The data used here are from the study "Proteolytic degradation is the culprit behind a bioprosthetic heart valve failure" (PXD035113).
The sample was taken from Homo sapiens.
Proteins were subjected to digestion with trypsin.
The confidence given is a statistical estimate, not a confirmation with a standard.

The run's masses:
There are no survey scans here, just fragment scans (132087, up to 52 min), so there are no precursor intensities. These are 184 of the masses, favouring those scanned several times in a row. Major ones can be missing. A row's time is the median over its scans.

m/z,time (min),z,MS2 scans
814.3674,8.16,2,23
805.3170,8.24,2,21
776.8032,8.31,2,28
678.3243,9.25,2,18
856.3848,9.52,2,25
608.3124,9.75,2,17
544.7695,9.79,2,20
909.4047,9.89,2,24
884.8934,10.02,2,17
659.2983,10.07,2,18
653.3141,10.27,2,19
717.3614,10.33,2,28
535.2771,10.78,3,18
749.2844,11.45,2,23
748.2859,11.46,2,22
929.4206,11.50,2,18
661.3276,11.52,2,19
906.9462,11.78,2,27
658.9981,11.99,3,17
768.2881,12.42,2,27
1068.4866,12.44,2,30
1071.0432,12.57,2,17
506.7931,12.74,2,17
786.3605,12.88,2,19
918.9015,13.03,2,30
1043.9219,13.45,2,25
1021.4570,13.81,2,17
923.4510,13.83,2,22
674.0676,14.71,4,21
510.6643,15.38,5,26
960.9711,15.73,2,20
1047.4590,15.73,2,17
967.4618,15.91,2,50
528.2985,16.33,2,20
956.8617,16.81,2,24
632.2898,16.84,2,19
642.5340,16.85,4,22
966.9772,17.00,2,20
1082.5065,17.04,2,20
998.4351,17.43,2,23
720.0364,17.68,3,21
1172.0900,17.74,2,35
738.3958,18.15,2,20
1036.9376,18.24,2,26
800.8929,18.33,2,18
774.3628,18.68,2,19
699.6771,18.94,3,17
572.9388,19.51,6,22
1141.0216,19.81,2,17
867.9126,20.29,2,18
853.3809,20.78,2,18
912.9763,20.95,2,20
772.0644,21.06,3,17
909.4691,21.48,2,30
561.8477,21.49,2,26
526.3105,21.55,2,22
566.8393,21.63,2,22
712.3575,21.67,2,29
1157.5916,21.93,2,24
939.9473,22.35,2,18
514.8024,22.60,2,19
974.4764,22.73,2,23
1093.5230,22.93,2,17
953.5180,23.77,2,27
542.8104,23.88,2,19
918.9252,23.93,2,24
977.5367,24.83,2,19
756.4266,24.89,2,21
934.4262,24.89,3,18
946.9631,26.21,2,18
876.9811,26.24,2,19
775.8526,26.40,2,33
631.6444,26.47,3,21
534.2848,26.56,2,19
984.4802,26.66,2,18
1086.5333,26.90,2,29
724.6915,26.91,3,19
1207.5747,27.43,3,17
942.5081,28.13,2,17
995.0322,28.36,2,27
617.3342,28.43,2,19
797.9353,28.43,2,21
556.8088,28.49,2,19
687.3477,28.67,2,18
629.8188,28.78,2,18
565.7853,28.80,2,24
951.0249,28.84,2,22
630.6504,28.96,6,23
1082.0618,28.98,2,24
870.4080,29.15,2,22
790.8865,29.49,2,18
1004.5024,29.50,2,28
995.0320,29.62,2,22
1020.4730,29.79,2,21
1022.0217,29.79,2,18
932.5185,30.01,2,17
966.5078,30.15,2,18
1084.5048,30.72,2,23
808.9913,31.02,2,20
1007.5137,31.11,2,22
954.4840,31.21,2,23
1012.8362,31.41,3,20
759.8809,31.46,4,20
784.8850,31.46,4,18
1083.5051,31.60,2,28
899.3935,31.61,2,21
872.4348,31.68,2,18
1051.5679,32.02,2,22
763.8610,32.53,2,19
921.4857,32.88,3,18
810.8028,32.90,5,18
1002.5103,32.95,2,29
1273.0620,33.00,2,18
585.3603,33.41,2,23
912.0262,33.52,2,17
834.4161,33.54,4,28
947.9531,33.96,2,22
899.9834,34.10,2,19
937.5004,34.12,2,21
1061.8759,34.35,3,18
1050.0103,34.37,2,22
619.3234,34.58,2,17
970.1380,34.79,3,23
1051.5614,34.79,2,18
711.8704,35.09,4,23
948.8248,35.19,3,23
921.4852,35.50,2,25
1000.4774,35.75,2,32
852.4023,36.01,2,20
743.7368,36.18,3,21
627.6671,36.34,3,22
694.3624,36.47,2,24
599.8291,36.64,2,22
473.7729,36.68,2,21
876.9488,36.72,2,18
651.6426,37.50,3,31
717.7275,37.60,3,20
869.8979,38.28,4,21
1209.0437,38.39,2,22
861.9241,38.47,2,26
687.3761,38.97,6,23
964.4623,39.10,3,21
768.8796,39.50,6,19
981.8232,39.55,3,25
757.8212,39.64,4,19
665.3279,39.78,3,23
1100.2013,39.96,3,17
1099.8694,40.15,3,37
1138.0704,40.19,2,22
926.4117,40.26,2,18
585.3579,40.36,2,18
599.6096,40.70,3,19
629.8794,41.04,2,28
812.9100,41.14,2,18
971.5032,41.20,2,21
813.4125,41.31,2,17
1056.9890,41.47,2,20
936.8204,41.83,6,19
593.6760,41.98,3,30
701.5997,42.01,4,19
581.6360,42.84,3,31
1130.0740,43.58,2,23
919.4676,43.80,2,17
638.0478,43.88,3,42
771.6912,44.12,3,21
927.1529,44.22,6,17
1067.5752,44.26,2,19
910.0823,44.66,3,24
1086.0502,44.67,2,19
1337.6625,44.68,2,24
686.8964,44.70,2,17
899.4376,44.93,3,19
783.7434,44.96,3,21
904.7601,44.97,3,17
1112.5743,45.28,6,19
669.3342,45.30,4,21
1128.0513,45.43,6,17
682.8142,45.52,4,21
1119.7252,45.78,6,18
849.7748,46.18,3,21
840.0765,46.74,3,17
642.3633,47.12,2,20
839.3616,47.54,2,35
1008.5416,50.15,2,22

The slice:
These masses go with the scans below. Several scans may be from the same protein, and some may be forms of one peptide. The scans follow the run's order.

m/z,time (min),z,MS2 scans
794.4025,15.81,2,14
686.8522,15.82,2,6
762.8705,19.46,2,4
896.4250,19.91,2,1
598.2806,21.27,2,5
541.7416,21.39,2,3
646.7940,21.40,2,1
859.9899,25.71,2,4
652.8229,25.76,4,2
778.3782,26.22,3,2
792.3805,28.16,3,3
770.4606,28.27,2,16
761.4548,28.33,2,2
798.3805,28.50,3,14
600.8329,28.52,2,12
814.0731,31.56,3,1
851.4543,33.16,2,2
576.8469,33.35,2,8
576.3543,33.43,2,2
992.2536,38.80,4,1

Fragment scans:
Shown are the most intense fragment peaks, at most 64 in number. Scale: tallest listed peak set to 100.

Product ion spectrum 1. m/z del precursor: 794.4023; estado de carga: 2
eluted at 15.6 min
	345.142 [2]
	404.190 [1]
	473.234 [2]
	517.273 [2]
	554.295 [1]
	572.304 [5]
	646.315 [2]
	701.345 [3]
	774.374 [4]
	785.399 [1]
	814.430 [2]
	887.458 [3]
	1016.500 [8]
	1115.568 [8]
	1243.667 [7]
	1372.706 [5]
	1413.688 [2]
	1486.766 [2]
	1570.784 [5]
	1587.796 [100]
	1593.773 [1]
Candidate: TNEKVELQELNDR
Probability: 99%
From: Vimentin (VIM, P08670) (or a close relative)
Identified fragments: b3 345.142, y3 404.190, b4 473.234, y4 517.273, b5-H2O 554.295, b5 572.304, y5 646.315, b6 701.345, y6 774.374, prec-H2O++ 785.399, b7 814.430, y7 887.458, y8 1016.500, y9 1115.568, y10 1243.667, y11 1372.706, b12 1413.688, prec 1587.796

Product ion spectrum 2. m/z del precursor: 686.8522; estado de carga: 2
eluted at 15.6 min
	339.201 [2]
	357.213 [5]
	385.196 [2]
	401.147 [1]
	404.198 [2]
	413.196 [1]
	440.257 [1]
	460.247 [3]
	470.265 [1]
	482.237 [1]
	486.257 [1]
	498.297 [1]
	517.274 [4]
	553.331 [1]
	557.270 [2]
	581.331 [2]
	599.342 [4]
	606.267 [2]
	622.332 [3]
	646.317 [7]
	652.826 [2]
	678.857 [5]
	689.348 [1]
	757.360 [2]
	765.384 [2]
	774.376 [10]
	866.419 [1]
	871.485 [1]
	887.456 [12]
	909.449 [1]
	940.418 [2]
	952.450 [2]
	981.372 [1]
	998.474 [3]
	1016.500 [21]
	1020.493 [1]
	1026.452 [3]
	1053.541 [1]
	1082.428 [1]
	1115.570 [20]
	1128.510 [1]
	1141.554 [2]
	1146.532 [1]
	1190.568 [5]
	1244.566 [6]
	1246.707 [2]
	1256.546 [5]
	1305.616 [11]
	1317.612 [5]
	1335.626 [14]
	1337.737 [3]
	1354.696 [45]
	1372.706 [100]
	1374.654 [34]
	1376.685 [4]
Relative to scan 1, this peptide measures about 215.10 Da lighter. The peaks in common include that scan's y4, y5, y6, y7, y8 and y9. Shifted by that mass: that scan's b5 to 357.213 (b3 here), b6 to 486.257 (b4 here), b7 to 599.342 (b5 here).
Candidate: EKVELQELNDR
Probability: 90%
From: Vimentin (VIM, P08670) (or a close relative)
Identified fragments: b3-H2O 339.201, b3 357.213, int(VELQ) 470.265, b4 486.257, y4 517.274, b5-H2O 581.331, b5 599.342, y10++ 622.332, y5 646.317, y6 774.376, y7 887.456, y8 1016.500, y9 1115.570, prec 1372.706

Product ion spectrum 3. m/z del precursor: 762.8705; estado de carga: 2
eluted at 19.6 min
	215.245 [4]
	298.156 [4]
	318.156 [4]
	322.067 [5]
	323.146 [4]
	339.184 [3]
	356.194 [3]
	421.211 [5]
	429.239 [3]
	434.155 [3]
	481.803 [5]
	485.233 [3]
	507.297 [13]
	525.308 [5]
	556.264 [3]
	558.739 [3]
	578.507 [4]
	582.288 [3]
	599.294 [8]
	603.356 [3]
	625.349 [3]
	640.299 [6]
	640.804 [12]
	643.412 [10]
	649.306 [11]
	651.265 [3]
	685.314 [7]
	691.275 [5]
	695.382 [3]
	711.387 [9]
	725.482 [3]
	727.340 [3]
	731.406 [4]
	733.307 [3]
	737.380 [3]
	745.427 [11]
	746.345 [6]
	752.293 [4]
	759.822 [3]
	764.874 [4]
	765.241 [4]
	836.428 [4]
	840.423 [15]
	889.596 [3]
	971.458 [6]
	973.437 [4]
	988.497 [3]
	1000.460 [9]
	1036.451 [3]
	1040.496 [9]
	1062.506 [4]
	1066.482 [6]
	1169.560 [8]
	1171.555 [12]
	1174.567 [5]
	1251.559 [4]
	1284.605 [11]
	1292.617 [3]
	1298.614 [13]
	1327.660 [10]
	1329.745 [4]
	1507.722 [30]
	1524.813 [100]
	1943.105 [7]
Candidate: NLQEAEEWYKSK
Probability: 99%
From: Vimentin (VIM, P08670) (or a close relative)
Identified fragments: b3 356.194, b4 485.233, y4-H2O 507.297, y4 525.308, b5 556.264, y10-H2O++ 640.299, y10-NH3++ 640.804, y10++ 649.306, b6 685.314, y5 711.387, y6 840.423, y8 1040.496, y9 1169.560

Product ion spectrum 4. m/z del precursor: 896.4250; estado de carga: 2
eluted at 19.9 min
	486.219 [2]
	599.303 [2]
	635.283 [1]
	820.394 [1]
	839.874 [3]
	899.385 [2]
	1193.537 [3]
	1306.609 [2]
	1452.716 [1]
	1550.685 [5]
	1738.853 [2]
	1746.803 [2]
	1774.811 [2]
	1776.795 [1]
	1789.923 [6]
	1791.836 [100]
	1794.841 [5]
Candidate: LQDEIQNMK(cam)EEMAR
Probability: 35%
Could also be: another sequence or form (confidence 65%)
From: Vimentin (VIM, P08670), if the peptide is right
Identified fragments: b4 486.219, b5 599.303, y5 635.283, y6 820.394, y13++ 839.874, y9 1193.537, y10 1306.609, y12 1550.685, prec 1791.836

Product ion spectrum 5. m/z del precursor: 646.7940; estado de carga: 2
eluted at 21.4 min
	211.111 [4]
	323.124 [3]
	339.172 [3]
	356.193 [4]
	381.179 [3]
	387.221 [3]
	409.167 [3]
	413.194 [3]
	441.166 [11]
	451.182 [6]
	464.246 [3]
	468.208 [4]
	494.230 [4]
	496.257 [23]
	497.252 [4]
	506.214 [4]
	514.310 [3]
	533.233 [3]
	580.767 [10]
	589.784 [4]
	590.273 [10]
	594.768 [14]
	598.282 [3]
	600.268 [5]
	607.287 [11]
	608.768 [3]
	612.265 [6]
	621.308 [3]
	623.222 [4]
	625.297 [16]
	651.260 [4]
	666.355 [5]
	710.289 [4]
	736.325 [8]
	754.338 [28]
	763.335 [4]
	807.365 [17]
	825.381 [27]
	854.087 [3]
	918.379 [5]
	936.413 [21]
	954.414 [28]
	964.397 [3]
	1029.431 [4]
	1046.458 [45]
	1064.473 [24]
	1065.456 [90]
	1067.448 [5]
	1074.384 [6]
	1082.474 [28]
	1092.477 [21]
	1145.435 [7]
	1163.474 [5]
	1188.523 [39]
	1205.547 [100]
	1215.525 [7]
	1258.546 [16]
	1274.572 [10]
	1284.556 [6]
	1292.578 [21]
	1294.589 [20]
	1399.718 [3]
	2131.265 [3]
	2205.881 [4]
Candidate: N(-nh3)LQEAEEWYK
Probability: 75%
Could also be: another sequence or form (confidence 25%)
From: Vimentin (VIM, P08670) (or a close relative), if the peptide is right
Identified fragments: b2 211.111, b3 339.172, y6++ 413.194, b4-NH3 451.182, b4 468.208, y3 496.257, y8-NH3++ 533.233, y9++ 598.282, y4-H2O 607.287, y4 625.297, b6-NH3 651.260, y5-H2O 736.325, y5 754.338, y6-H2O 807.365, y6 825.381, y7-H2O 936.413, y7 954.414, y8-H2O 1064.473, y8-NH3 1065.456, y8 1082.474, prec 1292.578

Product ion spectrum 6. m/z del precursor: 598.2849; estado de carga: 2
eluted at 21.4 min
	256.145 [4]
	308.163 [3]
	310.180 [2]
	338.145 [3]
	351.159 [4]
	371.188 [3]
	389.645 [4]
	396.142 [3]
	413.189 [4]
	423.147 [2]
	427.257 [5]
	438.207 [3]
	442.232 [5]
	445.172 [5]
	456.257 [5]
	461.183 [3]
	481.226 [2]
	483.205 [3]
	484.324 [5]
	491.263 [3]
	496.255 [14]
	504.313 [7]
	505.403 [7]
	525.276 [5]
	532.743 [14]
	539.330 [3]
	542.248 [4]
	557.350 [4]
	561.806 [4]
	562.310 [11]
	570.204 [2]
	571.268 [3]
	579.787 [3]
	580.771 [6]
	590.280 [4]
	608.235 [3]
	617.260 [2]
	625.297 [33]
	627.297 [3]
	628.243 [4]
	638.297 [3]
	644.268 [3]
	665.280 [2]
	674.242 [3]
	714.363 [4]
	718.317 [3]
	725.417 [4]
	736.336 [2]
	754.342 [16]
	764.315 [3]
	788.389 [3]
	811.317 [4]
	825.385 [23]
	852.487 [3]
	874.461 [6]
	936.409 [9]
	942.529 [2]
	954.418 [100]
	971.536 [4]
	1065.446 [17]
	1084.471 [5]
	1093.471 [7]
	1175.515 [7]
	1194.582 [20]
Candidate: LQEAEEWYK
Probability: 99%
From: Vimentin (VIM, P08670) (or a close relative)
Identified fragments: y2 310.180, b3 371.188, y6++ 413.189, b4 442.232, int(EEW) 445.172, y3 496.255, y8-H2O++ 532.743, b5 571.268, int(EEWY) 608.235, y4 625.297, y5-H2O 736.336, y5 754.342, y6 825.385, y7-H2O 936.409, y7 954.418, y8-NH3 1065.446

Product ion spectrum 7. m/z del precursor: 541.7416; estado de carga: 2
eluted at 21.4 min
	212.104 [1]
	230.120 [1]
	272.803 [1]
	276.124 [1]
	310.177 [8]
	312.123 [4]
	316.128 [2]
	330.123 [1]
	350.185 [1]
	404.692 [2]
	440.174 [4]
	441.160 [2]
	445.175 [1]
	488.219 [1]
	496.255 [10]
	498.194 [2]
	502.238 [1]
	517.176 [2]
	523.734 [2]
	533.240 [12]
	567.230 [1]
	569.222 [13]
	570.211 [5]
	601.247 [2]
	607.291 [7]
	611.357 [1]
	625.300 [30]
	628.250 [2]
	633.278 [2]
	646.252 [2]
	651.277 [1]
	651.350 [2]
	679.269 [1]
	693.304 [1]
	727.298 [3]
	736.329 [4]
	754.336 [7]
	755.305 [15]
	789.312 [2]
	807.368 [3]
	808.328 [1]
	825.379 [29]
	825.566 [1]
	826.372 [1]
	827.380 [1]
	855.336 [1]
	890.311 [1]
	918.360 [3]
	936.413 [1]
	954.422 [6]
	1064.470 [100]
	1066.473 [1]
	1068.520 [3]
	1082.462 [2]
Relative to scan 6, the neutral mass is about 113.09 Da lighter. Recurring here: scan 6's y2, y3, y4, y5, y6 and y7.
Candidate: QEAEEWYK
Probability: 99%
From: Vimentin (VIM, P08670) (or a close relative)
Identified fragments: y2 310.177, b3-NH3 312.123, int(EW) 316.128, b4-H2O 440.174, b4-NH3 441.160, int(EEW) 445.175, y3 496.255, b5-H2O 569.222, b5-NH3 570.211, y4-H2O 607.291, y4 625.300, y5-H2O 736.329, y5 754.336, b6-H2O 755.305, y6-H2O 807.368, y6 825.379, b7-H2O 918.360, y7-H2O 936.413, y7 954.422

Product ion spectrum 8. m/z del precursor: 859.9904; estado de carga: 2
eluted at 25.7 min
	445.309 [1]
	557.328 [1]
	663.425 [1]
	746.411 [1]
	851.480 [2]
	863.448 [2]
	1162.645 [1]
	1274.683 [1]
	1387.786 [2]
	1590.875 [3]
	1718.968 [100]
Candidate: KVESLQEEIAFLK(cam)K
Probability: 35%
Could also be: another sequence or form (confidence 65%)
From: Vimentin (VIM, P08670), if the peptide is right
Identified fragments: y3 445.309, b5 557.328, y5 663.425, y12++ 746.411, prec-NH3++ 851.480, y9 1162.645, b11 1274.683, y13 1590.875, prec 1718.968

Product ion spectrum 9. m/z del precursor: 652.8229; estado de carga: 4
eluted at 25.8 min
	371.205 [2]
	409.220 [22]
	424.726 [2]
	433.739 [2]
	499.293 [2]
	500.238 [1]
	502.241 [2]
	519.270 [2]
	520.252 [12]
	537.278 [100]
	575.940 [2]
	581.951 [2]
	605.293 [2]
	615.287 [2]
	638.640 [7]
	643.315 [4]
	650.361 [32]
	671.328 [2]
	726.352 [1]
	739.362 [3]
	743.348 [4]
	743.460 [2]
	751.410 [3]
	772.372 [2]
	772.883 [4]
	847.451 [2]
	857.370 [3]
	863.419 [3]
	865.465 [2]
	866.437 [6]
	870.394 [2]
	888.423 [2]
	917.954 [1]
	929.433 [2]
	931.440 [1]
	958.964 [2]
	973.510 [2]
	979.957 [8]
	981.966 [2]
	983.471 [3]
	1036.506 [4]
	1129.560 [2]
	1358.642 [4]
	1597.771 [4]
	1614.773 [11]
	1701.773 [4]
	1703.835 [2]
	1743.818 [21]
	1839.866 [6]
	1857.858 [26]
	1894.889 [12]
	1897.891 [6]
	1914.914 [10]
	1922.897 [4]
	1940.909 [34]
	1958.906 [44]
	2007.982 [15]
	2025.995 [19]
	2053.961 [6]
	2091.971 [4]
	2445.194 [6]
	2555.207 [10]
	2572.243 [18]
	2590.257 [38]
Candidate: EKLQEEMLQREEAENTLQSFR
Probability: 99%
From: Vimentin (VIM, P08670)
Identified fragments: y3 409.220, b4 499.293, int(LQEE) 500.238, y4-H2O 519.270, y4-NH3 520.252, y4 537.278, b14+++ 581.951, y5 650.361, b6-H2O 739.362, y6 751.410, b12++ 772.372, y7-H2O 847.451, b14-H2O++ 863.419, y7 865.465, b7-H2O 870.394, b7 888.423, y15-NH3++ 917.954, b15++ 929.433, b16++ 979.957, y16-H2O++ 981.966, b8-H2O 983.471, b17++ 1036.506, b9 1129.560, b13-NH3 1597.771, b13 1614.773, y14-NH3 1703.835, b14 1743.818, b15-H2O 1839.866, b15 1857.858, b16-H2O 1940.909, b16 1958.906, b17-H2O 2053.961, y17-H2O 2091.971

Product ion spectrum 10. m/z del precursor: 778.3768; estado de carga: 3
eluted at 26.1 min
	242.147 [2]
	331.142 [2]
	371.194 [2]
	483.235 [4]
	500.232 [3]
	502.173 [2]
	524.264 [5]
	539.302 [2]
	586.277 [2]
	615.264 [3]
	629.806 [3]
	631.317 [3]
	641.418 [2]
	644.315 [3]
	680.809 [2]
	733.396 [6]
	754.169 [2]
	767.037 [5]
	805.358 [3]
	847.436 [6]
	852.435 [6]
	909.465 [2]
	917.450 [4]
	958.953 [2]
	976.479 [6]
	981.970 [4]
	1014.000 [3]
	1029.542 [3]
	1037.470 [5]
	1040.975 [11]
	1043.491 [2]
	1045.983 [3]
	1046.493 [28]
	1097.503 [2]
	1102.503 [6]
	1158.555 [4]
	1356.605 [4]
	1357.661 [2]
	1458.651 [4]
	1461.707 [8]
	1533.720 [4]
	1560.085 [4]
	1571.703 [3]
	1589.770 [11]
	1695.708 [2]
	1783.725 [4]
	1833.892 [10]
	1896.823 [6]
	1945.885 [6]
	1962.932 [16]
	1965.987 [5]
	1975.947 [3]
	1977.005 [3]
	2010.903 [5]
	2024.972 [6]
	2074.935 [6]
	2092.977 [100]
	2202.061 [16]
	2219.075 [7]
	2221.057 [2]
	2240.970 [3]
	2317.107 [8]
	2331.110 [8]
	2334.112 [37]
Candidate: LQEEMLQREEAENT(-h2o)LQSFR
Probability: 50%
Could also be: LQEEMLQREEAENTLQS(-h2o)FR (confidence 35%); another sequence or form (confidence 15%)
From: Vimentin (VIM, P08670)
Identified fragments, assuming the first: b2 242.147, b3 371.194, b4 500.232, y9++ 524.264, y6 733.396, y7 847.436, y15++ 917.450, y8 976.479, y16++ 981.970, y17-H2O++ 1037.470, y17++ 1046.493, y10-H2O 1158.555, b11 1357.661, y12 1461.707, y13 1589.770, y15 1833.892, y16-NH3 1945.885, y16 1962.932, y17-NH3 2074.935, y18-H2O 2202.061

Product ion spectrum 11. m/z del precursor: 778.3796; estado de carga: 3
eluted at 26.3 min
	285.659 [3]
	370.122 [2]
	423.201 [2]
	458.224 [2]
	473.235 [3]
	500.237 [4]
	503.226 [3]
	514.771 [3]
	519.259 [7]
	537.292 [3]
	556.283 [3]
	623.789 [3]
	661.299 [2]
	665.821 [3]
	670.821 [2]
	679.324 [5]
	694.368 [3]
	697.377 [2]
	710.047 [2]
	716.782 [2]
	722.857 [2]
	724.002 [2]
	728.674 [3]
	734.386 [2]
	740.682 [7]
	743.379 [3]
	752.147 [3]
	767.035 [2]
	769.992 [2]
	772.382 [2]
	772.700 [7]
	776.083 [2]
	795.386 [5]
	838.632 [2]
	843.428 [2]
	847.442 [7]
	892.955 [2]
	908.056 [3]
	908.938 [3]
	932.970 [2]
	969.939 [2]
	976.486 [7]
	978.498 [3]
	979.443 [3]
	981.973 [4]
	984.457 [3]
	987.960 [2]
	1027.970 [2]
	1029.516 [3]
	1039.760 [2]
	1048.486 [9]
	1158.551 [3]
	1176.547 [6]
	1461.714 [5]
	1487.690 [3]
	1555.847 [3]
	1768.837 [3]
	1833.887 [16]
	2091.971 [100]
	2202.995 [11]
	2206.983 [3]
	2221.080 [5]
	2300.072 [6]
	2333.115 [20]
Candidate: LQEEMLQREEAENTLQS(-h2o)FR
Probability: 60%
Could also be: LQEEMLQREEAENT(-h2o)LQSFR (confidence 20%); another sequence or form (confidence 20%)
From: Vimentin (VIM, P08670), if the peptide is right
Identified fragments, assuming the first: int(ENTL) 458.224, b4 500.237, b8++ 514.771, y4 519.259, b11-NH3++ 670.821, b11++ 679.324, y18+++ 740.682, prec-H2O+++ 772.382, prec-NH3+++ 772.700, y13++ 795.386, y14-NH3++ 843.428, y7 847.442, y15-NH3++ 908.938, y8 976.486, y16++ 981.973, y9-H2O 1029.516, y10-H2O 1158.551, y10 1176.547, y12 1461.714, y15 1833.887, y17 2091.971, y18-NH3 2202.995, prec 2333.115

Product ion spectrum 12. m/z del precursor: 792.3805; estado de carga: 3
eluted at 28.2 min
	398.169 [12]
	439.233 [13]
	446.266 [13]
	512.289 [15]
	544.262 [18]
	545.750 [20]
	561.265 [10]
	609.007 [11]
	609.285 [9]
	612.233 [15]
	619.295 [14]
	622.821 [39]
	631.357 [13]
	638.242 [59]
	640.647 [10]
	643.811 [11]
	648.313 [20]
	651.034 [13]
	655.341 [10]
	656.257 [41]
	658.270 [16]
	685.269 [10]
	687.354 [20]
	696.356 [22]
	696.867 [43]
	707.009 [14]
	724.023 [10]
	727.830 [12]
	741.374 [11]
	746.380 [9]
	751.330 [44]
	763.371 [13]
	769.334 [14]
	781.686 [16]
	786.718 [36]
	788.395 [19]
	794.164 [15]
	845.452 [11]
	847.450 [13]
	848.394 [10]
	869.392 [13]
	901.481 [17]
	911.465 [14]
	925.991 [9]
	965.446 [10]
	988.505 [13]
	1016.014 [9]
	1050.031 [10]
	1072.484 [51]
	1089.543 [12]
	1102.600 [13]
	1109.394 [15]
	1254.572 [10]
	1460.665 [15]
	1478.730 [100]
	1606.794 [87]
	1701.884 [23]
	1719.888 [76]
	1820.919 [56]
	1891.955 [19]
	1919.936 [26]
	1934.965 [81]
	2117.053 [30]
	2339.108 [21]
Candidate: (pyro)-EEAENTLQSFRQDVDNASLAR
Probability: 75%
Could also be: another sequence or form (confidence 25%)
From: Vimentin (VIM, P08670), if the peptide is right
Identified fragments: y4 446.266, y11++ 622.821, y6 631.357, b6-H2O 638.242, b6 656.257, y12-H2O++ 687.354, y12++ 696.356, y7 746.380, b7-H2O 751.330, b7 769.334, prec-NH3+++ 786.718, y8 845.452, b17++ 965.446, y13 1478.730, y14 1606.794, y15-H2O 1701.884, y15 1719.888, y16 1820.919, y17 1934.965, y19-H2O 2117.053

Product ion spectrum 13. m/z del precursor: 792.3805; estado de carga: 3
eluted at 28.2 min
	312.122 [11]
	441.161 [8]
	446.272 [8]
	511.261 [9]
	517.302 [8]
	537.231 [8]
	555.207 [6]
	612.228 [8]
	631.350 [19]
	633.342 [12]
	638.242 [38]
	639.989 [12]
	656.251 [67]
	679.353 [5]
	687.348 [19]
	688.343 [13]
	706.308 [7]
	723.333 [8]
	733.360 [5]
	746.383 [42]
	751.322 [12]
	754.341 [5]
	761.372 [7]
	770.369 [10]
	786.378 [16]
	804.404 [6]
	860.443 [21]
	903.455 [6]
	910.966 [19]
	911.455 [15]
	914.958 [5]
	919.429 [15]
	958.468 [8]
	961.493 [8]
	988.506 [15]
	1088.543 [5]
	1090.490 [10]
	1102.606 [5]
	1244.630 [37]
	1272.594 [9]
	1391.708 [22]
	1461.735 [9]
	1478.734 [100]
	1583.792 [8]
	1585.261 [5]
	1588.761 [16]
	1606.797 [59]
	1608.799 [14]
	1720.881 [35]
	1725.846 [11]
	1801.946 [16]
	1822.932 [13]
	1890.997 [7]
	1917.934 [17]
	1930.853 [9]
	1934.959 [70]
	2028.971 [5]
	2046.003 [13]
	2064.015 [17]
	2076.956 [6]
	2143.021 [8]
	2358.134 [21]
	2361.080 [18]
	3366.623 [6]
Candidate: (pyro)-EEAENTLQSFRQDVDNASLAR
Probability: 75%
Could also be: another sequence or form (confidence 25%)
From: Vimentin (VIM, P08670), if the peptide is right
Identified fragments: b3 312.122, b4 441.161, y4 446.272, y5 517.302, b5 555.207, y6 631.350, b6-H2O 638.242, b6 656.251, y12-H2O++ 687.348, y7 746.383, b7-H2O 751.322, prec-H2O+++ 786.378, y15++ 860.443, y16++ 910.966, y10 1088.543, y11 1244.630, y12 1391.708, y13-NH3 1461.735, y13 1478.734, y14-H2O 1588.761, y14 1606.797, y17-NH3 1917.934, y17 1934.959, y18-H2O 2046.003, y18 2064.015

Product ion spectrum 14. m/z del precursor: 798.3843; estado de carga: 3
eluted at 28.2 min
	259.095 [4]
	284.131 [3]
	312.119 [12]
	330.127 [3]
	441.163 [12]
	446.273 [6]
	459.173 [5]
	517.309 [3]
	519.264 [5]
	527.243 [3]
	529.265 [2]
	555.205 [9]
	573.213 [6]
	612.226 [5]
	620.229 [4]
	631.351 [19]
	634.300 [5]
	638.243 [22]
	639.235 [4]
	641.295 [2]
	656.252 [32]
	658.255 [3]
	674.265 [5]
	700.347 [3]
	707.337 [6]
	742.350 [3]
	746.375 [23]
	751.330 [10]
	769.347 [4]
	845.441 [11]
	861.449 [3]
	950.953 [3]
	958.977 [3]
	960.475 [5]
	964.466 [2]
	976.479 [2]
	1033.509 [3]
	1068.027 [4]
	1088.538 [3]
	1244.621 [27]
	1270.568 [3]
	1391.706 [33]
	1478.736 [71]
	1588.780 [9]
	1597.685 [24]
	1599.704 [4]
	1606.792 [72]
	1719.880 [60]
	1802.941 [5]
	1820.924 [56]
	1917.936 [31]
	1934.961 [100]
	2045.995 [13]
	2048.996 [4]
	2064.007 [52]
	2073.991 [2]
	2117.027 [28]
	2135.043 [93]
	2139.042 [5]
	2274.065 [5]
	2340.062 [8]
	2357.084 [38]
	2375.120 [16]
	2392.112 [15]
Candidate: EEAENTLQSFRQDVDNASLAR
Probability: 99%
From: Vimentin (VIM, P08670)
Identified fragments: b2 259.095, b3-H2O 312.119, b3 330.127, b4-H2O 441.163, y4 446.273, b4 459.173, y5 517.309, int(QSFR) 519.264, b5-H2O 555.205, b5 573.213, y6 631.351, b6-H2O 656.252, b6 674.265, y7 746.375, b7-H2O 769.347, y8 845.441, y17-H2O++ 958.977, y9 960.475, y19++ 1068.027, y10 1088.538, y11 1244.621, y12 1391.706, y13 1478.736, y14-H2O 1588.780, y14 1606.792, y15 1719.880, y16 1820.924, y17-NH3 1917.936, y17 1934.961, y18-H2O 2045.995, y18 2064.007, y19-H2O 2117.027, y19 2135.043

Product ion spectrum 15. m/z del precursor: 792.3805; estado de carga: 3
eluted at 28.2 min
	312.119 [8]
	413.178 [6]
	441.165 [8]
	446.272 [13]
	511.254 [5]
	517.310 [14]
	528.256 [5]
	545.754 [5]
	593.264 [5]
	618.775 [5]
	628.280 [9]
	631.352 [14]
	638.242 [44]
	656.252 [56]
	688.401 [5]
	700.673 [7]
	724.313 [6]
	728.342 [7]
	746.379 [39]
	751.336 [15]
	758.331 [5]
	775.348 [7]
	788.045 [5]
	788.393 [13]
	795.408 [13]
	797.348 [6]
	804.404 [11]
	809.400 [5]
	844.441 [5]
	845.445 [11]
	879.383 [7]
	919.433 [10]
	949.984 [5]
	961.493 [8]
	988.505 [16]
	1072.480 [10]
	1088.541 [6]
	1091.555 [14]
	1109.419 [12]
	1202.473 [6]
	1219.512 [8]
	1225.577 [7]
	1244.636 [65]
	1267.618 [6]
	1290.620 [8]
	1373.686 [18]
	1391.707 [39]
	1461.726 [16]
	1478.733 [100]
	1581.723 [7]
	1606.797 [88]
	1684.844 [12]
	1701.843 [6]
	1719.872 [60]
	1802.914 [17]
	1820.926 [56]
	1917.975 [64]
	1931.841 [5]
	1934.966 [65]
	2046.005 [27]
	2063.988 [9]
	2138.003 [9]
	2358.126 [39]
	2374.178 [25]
Candidate: EEAENT(-h2o)LQSFRQDVDNASLAR
Probability: 40%
Could also be: E(-h2o)EAENTLQSFRQDVDNASLAR (confidence 15%); EE(-h2o)AENTLQSFRQDVDNASLAR (confidence 15%); EEAE(-h2o)NTLQSFRQDVDNASLAR (confidence 15%)
From: Vimentin (VIM, P08670)
Identified fragments, assuming the first: b3-H2O 312.119, b4-H2O 441.165, y4 446.272, y5 517.310, y6 631.352, b6-H2O 638.242, b6 656.252, y7 746.379, y8 845.445, b8-H2O 879.383, y17-H2O++ 949.984, y10 1088.541, y11 1244.636, y12-H2O 1373.686, y12 1391.707, y13 1478.733, y14 1606.797, y15 1719.872, y16 1802.914, y18 2046.005

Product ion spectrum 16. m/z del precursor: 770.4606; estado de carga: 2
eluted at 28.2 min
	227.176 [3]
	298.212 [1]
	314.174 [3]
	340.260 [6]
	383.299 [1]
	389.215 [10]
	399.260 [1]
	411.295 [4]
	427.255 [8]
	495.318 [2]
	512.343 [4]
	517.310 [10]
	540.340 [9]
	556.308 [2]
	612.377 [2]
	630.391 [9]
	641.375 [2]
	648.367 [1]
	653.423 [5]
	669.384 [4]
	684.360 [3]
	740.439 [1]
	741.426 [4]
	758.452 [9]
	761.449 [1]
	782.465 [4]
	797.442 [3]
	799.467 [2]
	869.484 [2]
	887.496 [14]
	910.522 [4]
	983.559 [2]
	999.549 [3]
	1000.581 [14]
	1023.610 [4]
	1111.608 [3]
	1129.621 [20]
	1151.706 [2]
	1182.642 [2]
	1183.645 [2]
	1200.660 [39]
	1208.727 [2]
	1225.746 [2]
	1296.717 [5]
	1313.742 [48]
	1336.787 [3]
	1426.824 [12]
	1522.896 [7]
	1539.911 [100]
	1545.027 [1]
Candidate: ILLAELEQLKGQGK
Probability: 99%
From: Vimentin (VIM, P08670)
Identified fragments: b2 227.176, int(LLA) 298.212, int(LAE) 314.174, b3 340.260, a4 383.299, y4 389.215, b4 411.295, int(LLAE) 427.255, a5 512.343, y5 517.310, b5 540.340, y10-H2O++ 556.308, y6 630.391, y12-H2O++ 648.367, b6 653.423, y7-NH3 741.426, y7 758.452, prec-H2O++ 761.449, b7 782.465, y8-H2O 869.484, y8 887.496, b8 910.522, y9-NH3 983.559, y9 1000.581, b9 1023.610, y10-H2O 1111.608, y10 1129.621, b10 1151.706, y11-H2O 1182.642, y11-H2O M+1 1183.645, y11 1200.660, b11 1208.727, y12-NH3 1296.717, y12 1313.742, b12 1336.787, y13 1426.824, prec 1539.911

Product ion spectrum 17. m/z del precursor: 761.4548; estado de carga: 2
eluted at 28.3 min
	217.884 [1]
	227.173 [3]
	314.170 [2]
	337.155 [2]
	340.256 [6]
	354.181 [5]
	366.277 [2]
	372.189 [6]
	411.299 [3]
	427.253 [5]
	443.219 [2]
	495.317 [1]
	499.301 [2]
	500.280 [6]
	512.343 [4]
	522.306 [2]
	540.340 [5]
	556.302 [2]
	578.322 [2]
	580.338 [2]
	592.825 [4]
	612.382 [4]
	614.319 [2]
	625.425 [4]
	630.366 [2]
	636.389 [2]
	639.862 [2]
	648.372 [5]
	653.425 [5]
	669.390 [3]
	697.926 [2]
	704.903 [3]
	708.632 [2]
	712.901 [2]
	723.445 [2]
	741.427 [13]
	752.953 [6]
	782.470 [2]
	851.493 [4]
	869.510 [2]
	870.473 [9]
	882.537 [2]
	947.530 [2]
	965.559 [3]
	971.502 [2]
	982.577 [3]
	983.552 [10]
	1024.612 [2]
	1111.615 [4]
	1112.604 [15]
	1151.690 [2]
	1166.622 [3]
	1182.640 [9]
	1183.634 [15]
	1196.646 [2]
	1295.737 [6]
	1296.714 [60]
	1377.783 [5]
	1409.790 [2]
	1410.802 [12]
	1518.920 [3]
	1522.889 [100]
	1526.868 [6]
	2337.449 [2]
Candidate: unassigned

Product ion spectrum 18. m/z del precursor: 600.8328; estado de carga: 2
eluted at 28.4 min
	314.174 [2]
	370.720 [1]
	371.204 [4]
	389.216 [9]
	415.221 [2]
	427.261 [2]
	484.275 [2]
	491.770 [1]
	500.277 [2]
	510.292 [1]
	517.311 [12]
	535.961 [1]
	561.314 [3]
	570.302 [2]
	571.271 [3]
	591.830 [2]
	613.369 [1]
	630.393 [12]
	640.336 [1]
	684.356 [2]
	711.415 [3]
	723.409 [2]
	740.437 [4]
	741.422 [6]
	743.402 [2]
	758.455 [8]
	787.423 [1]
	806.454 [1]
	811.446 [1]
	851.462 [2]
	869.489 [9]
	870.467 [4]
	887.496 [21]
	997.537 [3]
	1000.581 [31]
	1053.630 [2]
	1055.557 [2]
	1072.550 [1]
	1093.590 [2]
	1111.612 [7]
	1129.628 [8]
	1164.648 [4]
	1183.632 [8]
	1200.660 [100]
Relative to scan 16, this peptide measures about 339.26 Da lighter. The peaks in common include scan 16's y4, y5, y6, y7, y8, y9 and y10. Moved by the same mass: that scan's b6 to 314.174 (b3 here), b8 to 571.271 (b5 here), b9 to 684.356 (b6 here), b11 to 869.489 (b8 here), b12 to 997.537 (b9 here).
Candidate: AELEQLKGQGK
Probability: 99%
From: Vimentin (VIM, P08670)
Identified fragments: b3 314.174, y4-H2O 371.204, y4 389.216, int(LEQL) 484.275, y5-NH3 500.277, y5 517.311, b5 571.271, prec-H2O++ 591.830, y6-NH3 613.369, y6 630.393, b6 684.356, y7-NH3 741.422, y7 758.455, b8-H2O 851.462, b8 869.489, y8-NH3 870.467, y8 887.496, b9 997.537, y9 1000.581, y10-H2O 1111.612, y10 1129.628, prec 1200.660

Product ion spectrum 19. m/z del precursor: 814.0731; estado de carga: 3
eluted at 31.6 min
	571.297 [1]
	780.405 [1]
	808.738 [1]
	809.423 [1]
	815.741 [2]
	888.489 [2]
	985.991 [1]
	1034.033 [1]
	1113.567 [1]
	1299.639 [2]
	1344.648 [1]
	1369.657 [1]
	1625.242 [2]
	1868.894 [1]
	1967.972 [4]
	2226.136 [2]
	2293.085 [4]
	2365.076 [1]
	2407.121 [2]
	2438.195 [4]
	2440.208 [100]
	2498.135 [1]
Candidate: TNEKVELQELN(deam)DRFANYIDK
Probability: 45%
Could also be: TNEKVELQELNDRFAN(deam)YIDK (confidence 5%); another sequence or form (confidence 50%)
From: Vimentin (VIM, P08670), if the peptide is right
Identified fragments, assuming the first: b11 1299.639, y11 1369.657, y15 1868.894, y16 1967.972, prec 2440.208

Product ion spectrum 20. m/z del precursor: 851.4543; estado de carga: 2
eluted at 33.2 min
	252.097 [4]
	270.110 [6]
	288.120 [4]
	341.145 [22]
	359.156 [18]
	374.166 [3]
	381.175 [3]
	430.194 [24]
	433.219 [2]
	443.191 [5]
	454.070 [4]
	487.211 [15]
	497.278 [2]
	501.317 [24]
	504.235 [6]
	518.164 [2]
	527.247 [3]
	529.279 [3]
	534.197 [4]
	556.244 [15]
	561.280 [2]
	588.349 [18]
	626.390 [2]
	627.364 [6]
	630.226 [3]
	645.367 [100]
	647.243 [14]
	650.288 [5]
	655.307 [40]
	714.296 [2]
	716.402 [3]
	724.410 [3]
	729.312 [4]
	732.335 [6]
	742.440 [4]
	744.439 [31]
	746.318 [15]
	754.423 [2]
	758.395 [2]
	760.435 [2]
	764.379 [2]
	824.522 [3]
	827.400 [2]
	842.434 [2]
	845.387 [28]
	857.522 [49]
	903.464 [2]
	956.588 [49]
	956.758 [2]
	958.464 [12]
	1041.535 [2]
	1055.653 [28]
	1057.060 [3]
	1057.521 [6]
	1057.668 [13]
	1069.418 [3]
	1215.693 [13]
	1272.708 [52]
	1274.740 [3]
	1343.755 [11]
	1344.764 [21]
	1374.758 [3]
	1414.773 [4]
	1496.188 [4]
Candidate: (ac)-ASSAAGC(cam)VVIVGSGVIGR
Probability: 99%
From: Lambda-crystallin homolog (CRYL1, Q9Y2S2)
Identified fragments: b3-H2O 270.110, b3 288.120, b4-H2O 341.145, b4 359.156, b5 430.194, b6 487.211, y5 501.317, y6 588.349, y7-H2O 627.364, y7 645.367, b7 647.243, y8 744.439, b8 746.318, prec-H2O++ 842.434, b9 845.387, y9 857.522, y10 956.588, b10 958.464, y11 1055.653, b11 1057.521, y12 1215.693, y13 1272.708, y14 1343.755, y15 1414.773

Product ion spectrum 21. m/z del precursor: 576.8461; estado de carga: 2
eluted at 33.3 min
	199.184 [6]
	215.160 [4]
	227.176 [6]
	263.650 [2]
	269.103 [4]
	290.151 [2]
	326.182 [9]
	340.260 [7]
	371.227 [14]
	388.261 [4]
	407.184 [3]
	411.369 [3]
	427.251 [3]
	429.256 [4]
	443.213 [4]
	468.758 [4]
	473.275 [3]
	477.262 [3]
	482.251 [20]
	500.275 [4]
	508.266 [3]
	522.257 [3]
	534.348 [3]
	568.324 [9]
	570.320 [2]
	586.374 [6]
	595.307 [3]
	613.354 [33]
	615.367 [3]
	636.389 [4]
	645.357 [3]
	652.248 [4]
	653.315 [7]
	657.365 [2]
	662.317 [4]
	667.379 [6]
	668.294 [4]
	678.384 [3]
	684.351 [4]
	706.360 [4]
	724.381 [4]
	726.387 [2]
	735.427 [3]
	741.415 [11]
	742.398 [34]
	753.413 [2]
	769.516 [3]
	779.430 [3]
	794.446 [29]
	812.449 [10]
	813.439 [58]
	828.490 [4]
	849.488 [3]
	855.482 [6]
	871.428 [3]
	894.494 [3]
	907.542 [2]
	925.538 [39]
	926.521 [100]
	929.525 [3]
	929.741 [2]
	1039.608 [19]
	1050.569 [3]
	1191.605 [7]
Candidate: unknown

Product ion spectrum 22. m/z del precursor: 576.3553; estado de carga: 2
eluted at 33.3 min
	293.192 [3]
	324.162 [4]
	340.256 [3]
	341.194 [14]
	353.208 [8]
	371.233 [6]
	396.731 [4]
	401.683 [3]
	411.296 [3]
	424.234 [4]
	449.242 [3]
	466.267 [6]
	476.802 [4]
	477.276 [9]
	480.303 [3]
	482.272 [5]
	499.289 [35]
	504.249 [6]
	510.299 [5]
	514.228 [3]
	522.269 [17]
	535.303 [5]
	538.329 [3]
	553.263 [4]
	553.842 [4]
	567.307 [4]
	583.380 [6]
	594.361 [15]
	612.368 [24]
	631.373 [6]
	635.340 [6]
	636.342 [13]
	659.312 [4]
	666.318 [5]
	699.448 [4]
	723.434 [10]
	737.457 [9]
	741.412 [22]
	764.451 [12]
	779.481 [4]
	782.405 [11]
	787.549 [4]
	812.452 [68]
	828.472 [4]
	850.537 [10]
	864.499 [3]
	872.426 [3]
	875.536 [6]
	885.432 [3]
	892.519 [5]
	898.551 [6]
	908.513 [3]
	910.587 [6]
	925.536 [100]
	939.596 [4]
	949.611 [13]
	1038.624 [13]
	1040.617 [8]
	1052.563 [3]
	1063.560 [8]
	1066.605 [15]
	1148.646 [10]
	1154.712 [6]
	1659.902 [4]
Compared with scan 16, the neutral mass is about 388.21 Da lighter. The peaks in common include that scan's b3 and b4. Moved by the same mass: that scan's y8 to 499.289 (y4 here), y9 to 612.368 (y5 here), y10 to 741.412 (y6 here), y11 to 812.452 (y7 here), y12 to 925.536 (y8 here).
Candidate: ILLAELE(-h2o)QLK
Probability: 90%
From: Vimentin (VIM, P08670)
Identified fragments: b3 340.256, y3-NH3 371.233, b4 411.296, int(LE(-h2o)QL) 466.267, y4 499.289, y5-H2O 594.361, y5 612.368, y6 741.412, b7 764.451, y7 812.452, b8 892.519, y8-NH3 908.513, y8 925.536, y9 1038.624

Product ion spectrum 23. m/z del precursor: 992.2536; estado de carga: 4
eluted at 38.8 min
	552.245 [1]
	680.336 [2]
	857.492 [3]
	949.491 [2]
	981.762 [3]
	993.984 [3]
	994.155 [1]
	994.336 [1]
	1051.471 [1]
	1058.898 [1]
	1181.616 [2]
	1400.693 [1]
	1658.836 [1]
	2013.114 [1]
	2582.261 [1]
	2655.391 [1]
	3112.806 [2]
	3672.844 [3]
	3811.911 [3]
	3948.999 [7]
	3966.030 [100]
Candidate: (carb)-LHEEEIQELQAQIQEQHVQIDVDVSKPDLTAALR
Probability: 35%
Could also be: another sequence or form (confidence 65%)
From: Vimentin (VIM, P08670), if the peptide is right
Identified fragments: b4 552.245, b8 1051.471, y21++ 1181.616, b21 2582.261, y32 3672.844, prec 3966.030

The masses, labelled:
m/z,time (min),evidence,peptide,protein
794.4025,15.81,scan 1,TNEKVELQELNDR,VIM (or a close relative)
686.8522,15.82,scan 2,EKVELQELNDR,VIM (or a close relative)
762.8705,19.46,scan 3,NLQEAEEWYKSK,VIM (or a close relative)
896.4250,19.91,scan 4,LQDEIQNMK(cam)EEMAR (only a guess),"VIM, if the peptide is right"
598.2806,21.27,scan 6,LQEAEEWYK,VIM (or a close relative)
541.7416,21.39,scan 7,QEAEEWYK,VIM (or a close relative)
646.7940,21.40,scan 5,N(-nh3)LQEAEEWYK (uncertain),"VIM (or a close relative), if the peptide is right"
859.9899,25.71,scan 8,KVESLQEEIAFLK(cam)K (only a guess),"VIM, if the peptide is right"
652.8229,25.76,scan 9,EKLQEEMLQREEAENTLQSFR,VIM
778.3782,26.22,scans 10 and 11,LQEEMLQREEAENTLQS(-h2o)FR (uncertain),"VIM, if the peptide is right"
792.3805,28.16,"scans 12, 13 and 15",(pyro)-EEAENTLQSFRQDVDNASLAR (uncertain),"VIM, if the peptide is right"
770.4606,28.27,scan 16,ILLAELEQLKGQGK,VIM
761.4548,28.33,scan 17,unknown,-
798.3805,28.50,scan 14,EEAENTLQSFRQDVDNASLAR,VIM
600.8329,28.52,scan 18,AELEQLKGQGK,VIM
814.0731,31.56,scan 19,TNEKVELQELN(deam)DRFANYIDK (only a guess),"VIM, if the peptide is right"
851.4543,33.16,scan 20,(ac)-ASSAAGC(cam)VVIVGSGVIGR,CRYL1
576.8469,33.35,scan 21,unknown,-
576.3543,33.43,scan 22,ILLAELE(-h2o)QLK,VIM
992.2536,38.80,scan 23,(carb)-LHEEEIQELQAQIQEQHVQIDVDVSKPDLTAALR (only a guess),"VIM, if the peptide is right"

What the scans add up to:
- Scans 1, 2, 3, 6, 7, 9, 10, 14, 15, 16, 18 and 22: 11 peptides of Vimentin (VIM, P08670). These scans cover residues 101-113, 130-143, 187-217 and 283-294 of its 466 residues. 5 of the peptides could also come from a close relative. Scans 4, 5, 8, 11, 12, 13, 19 and 23 may belong here too.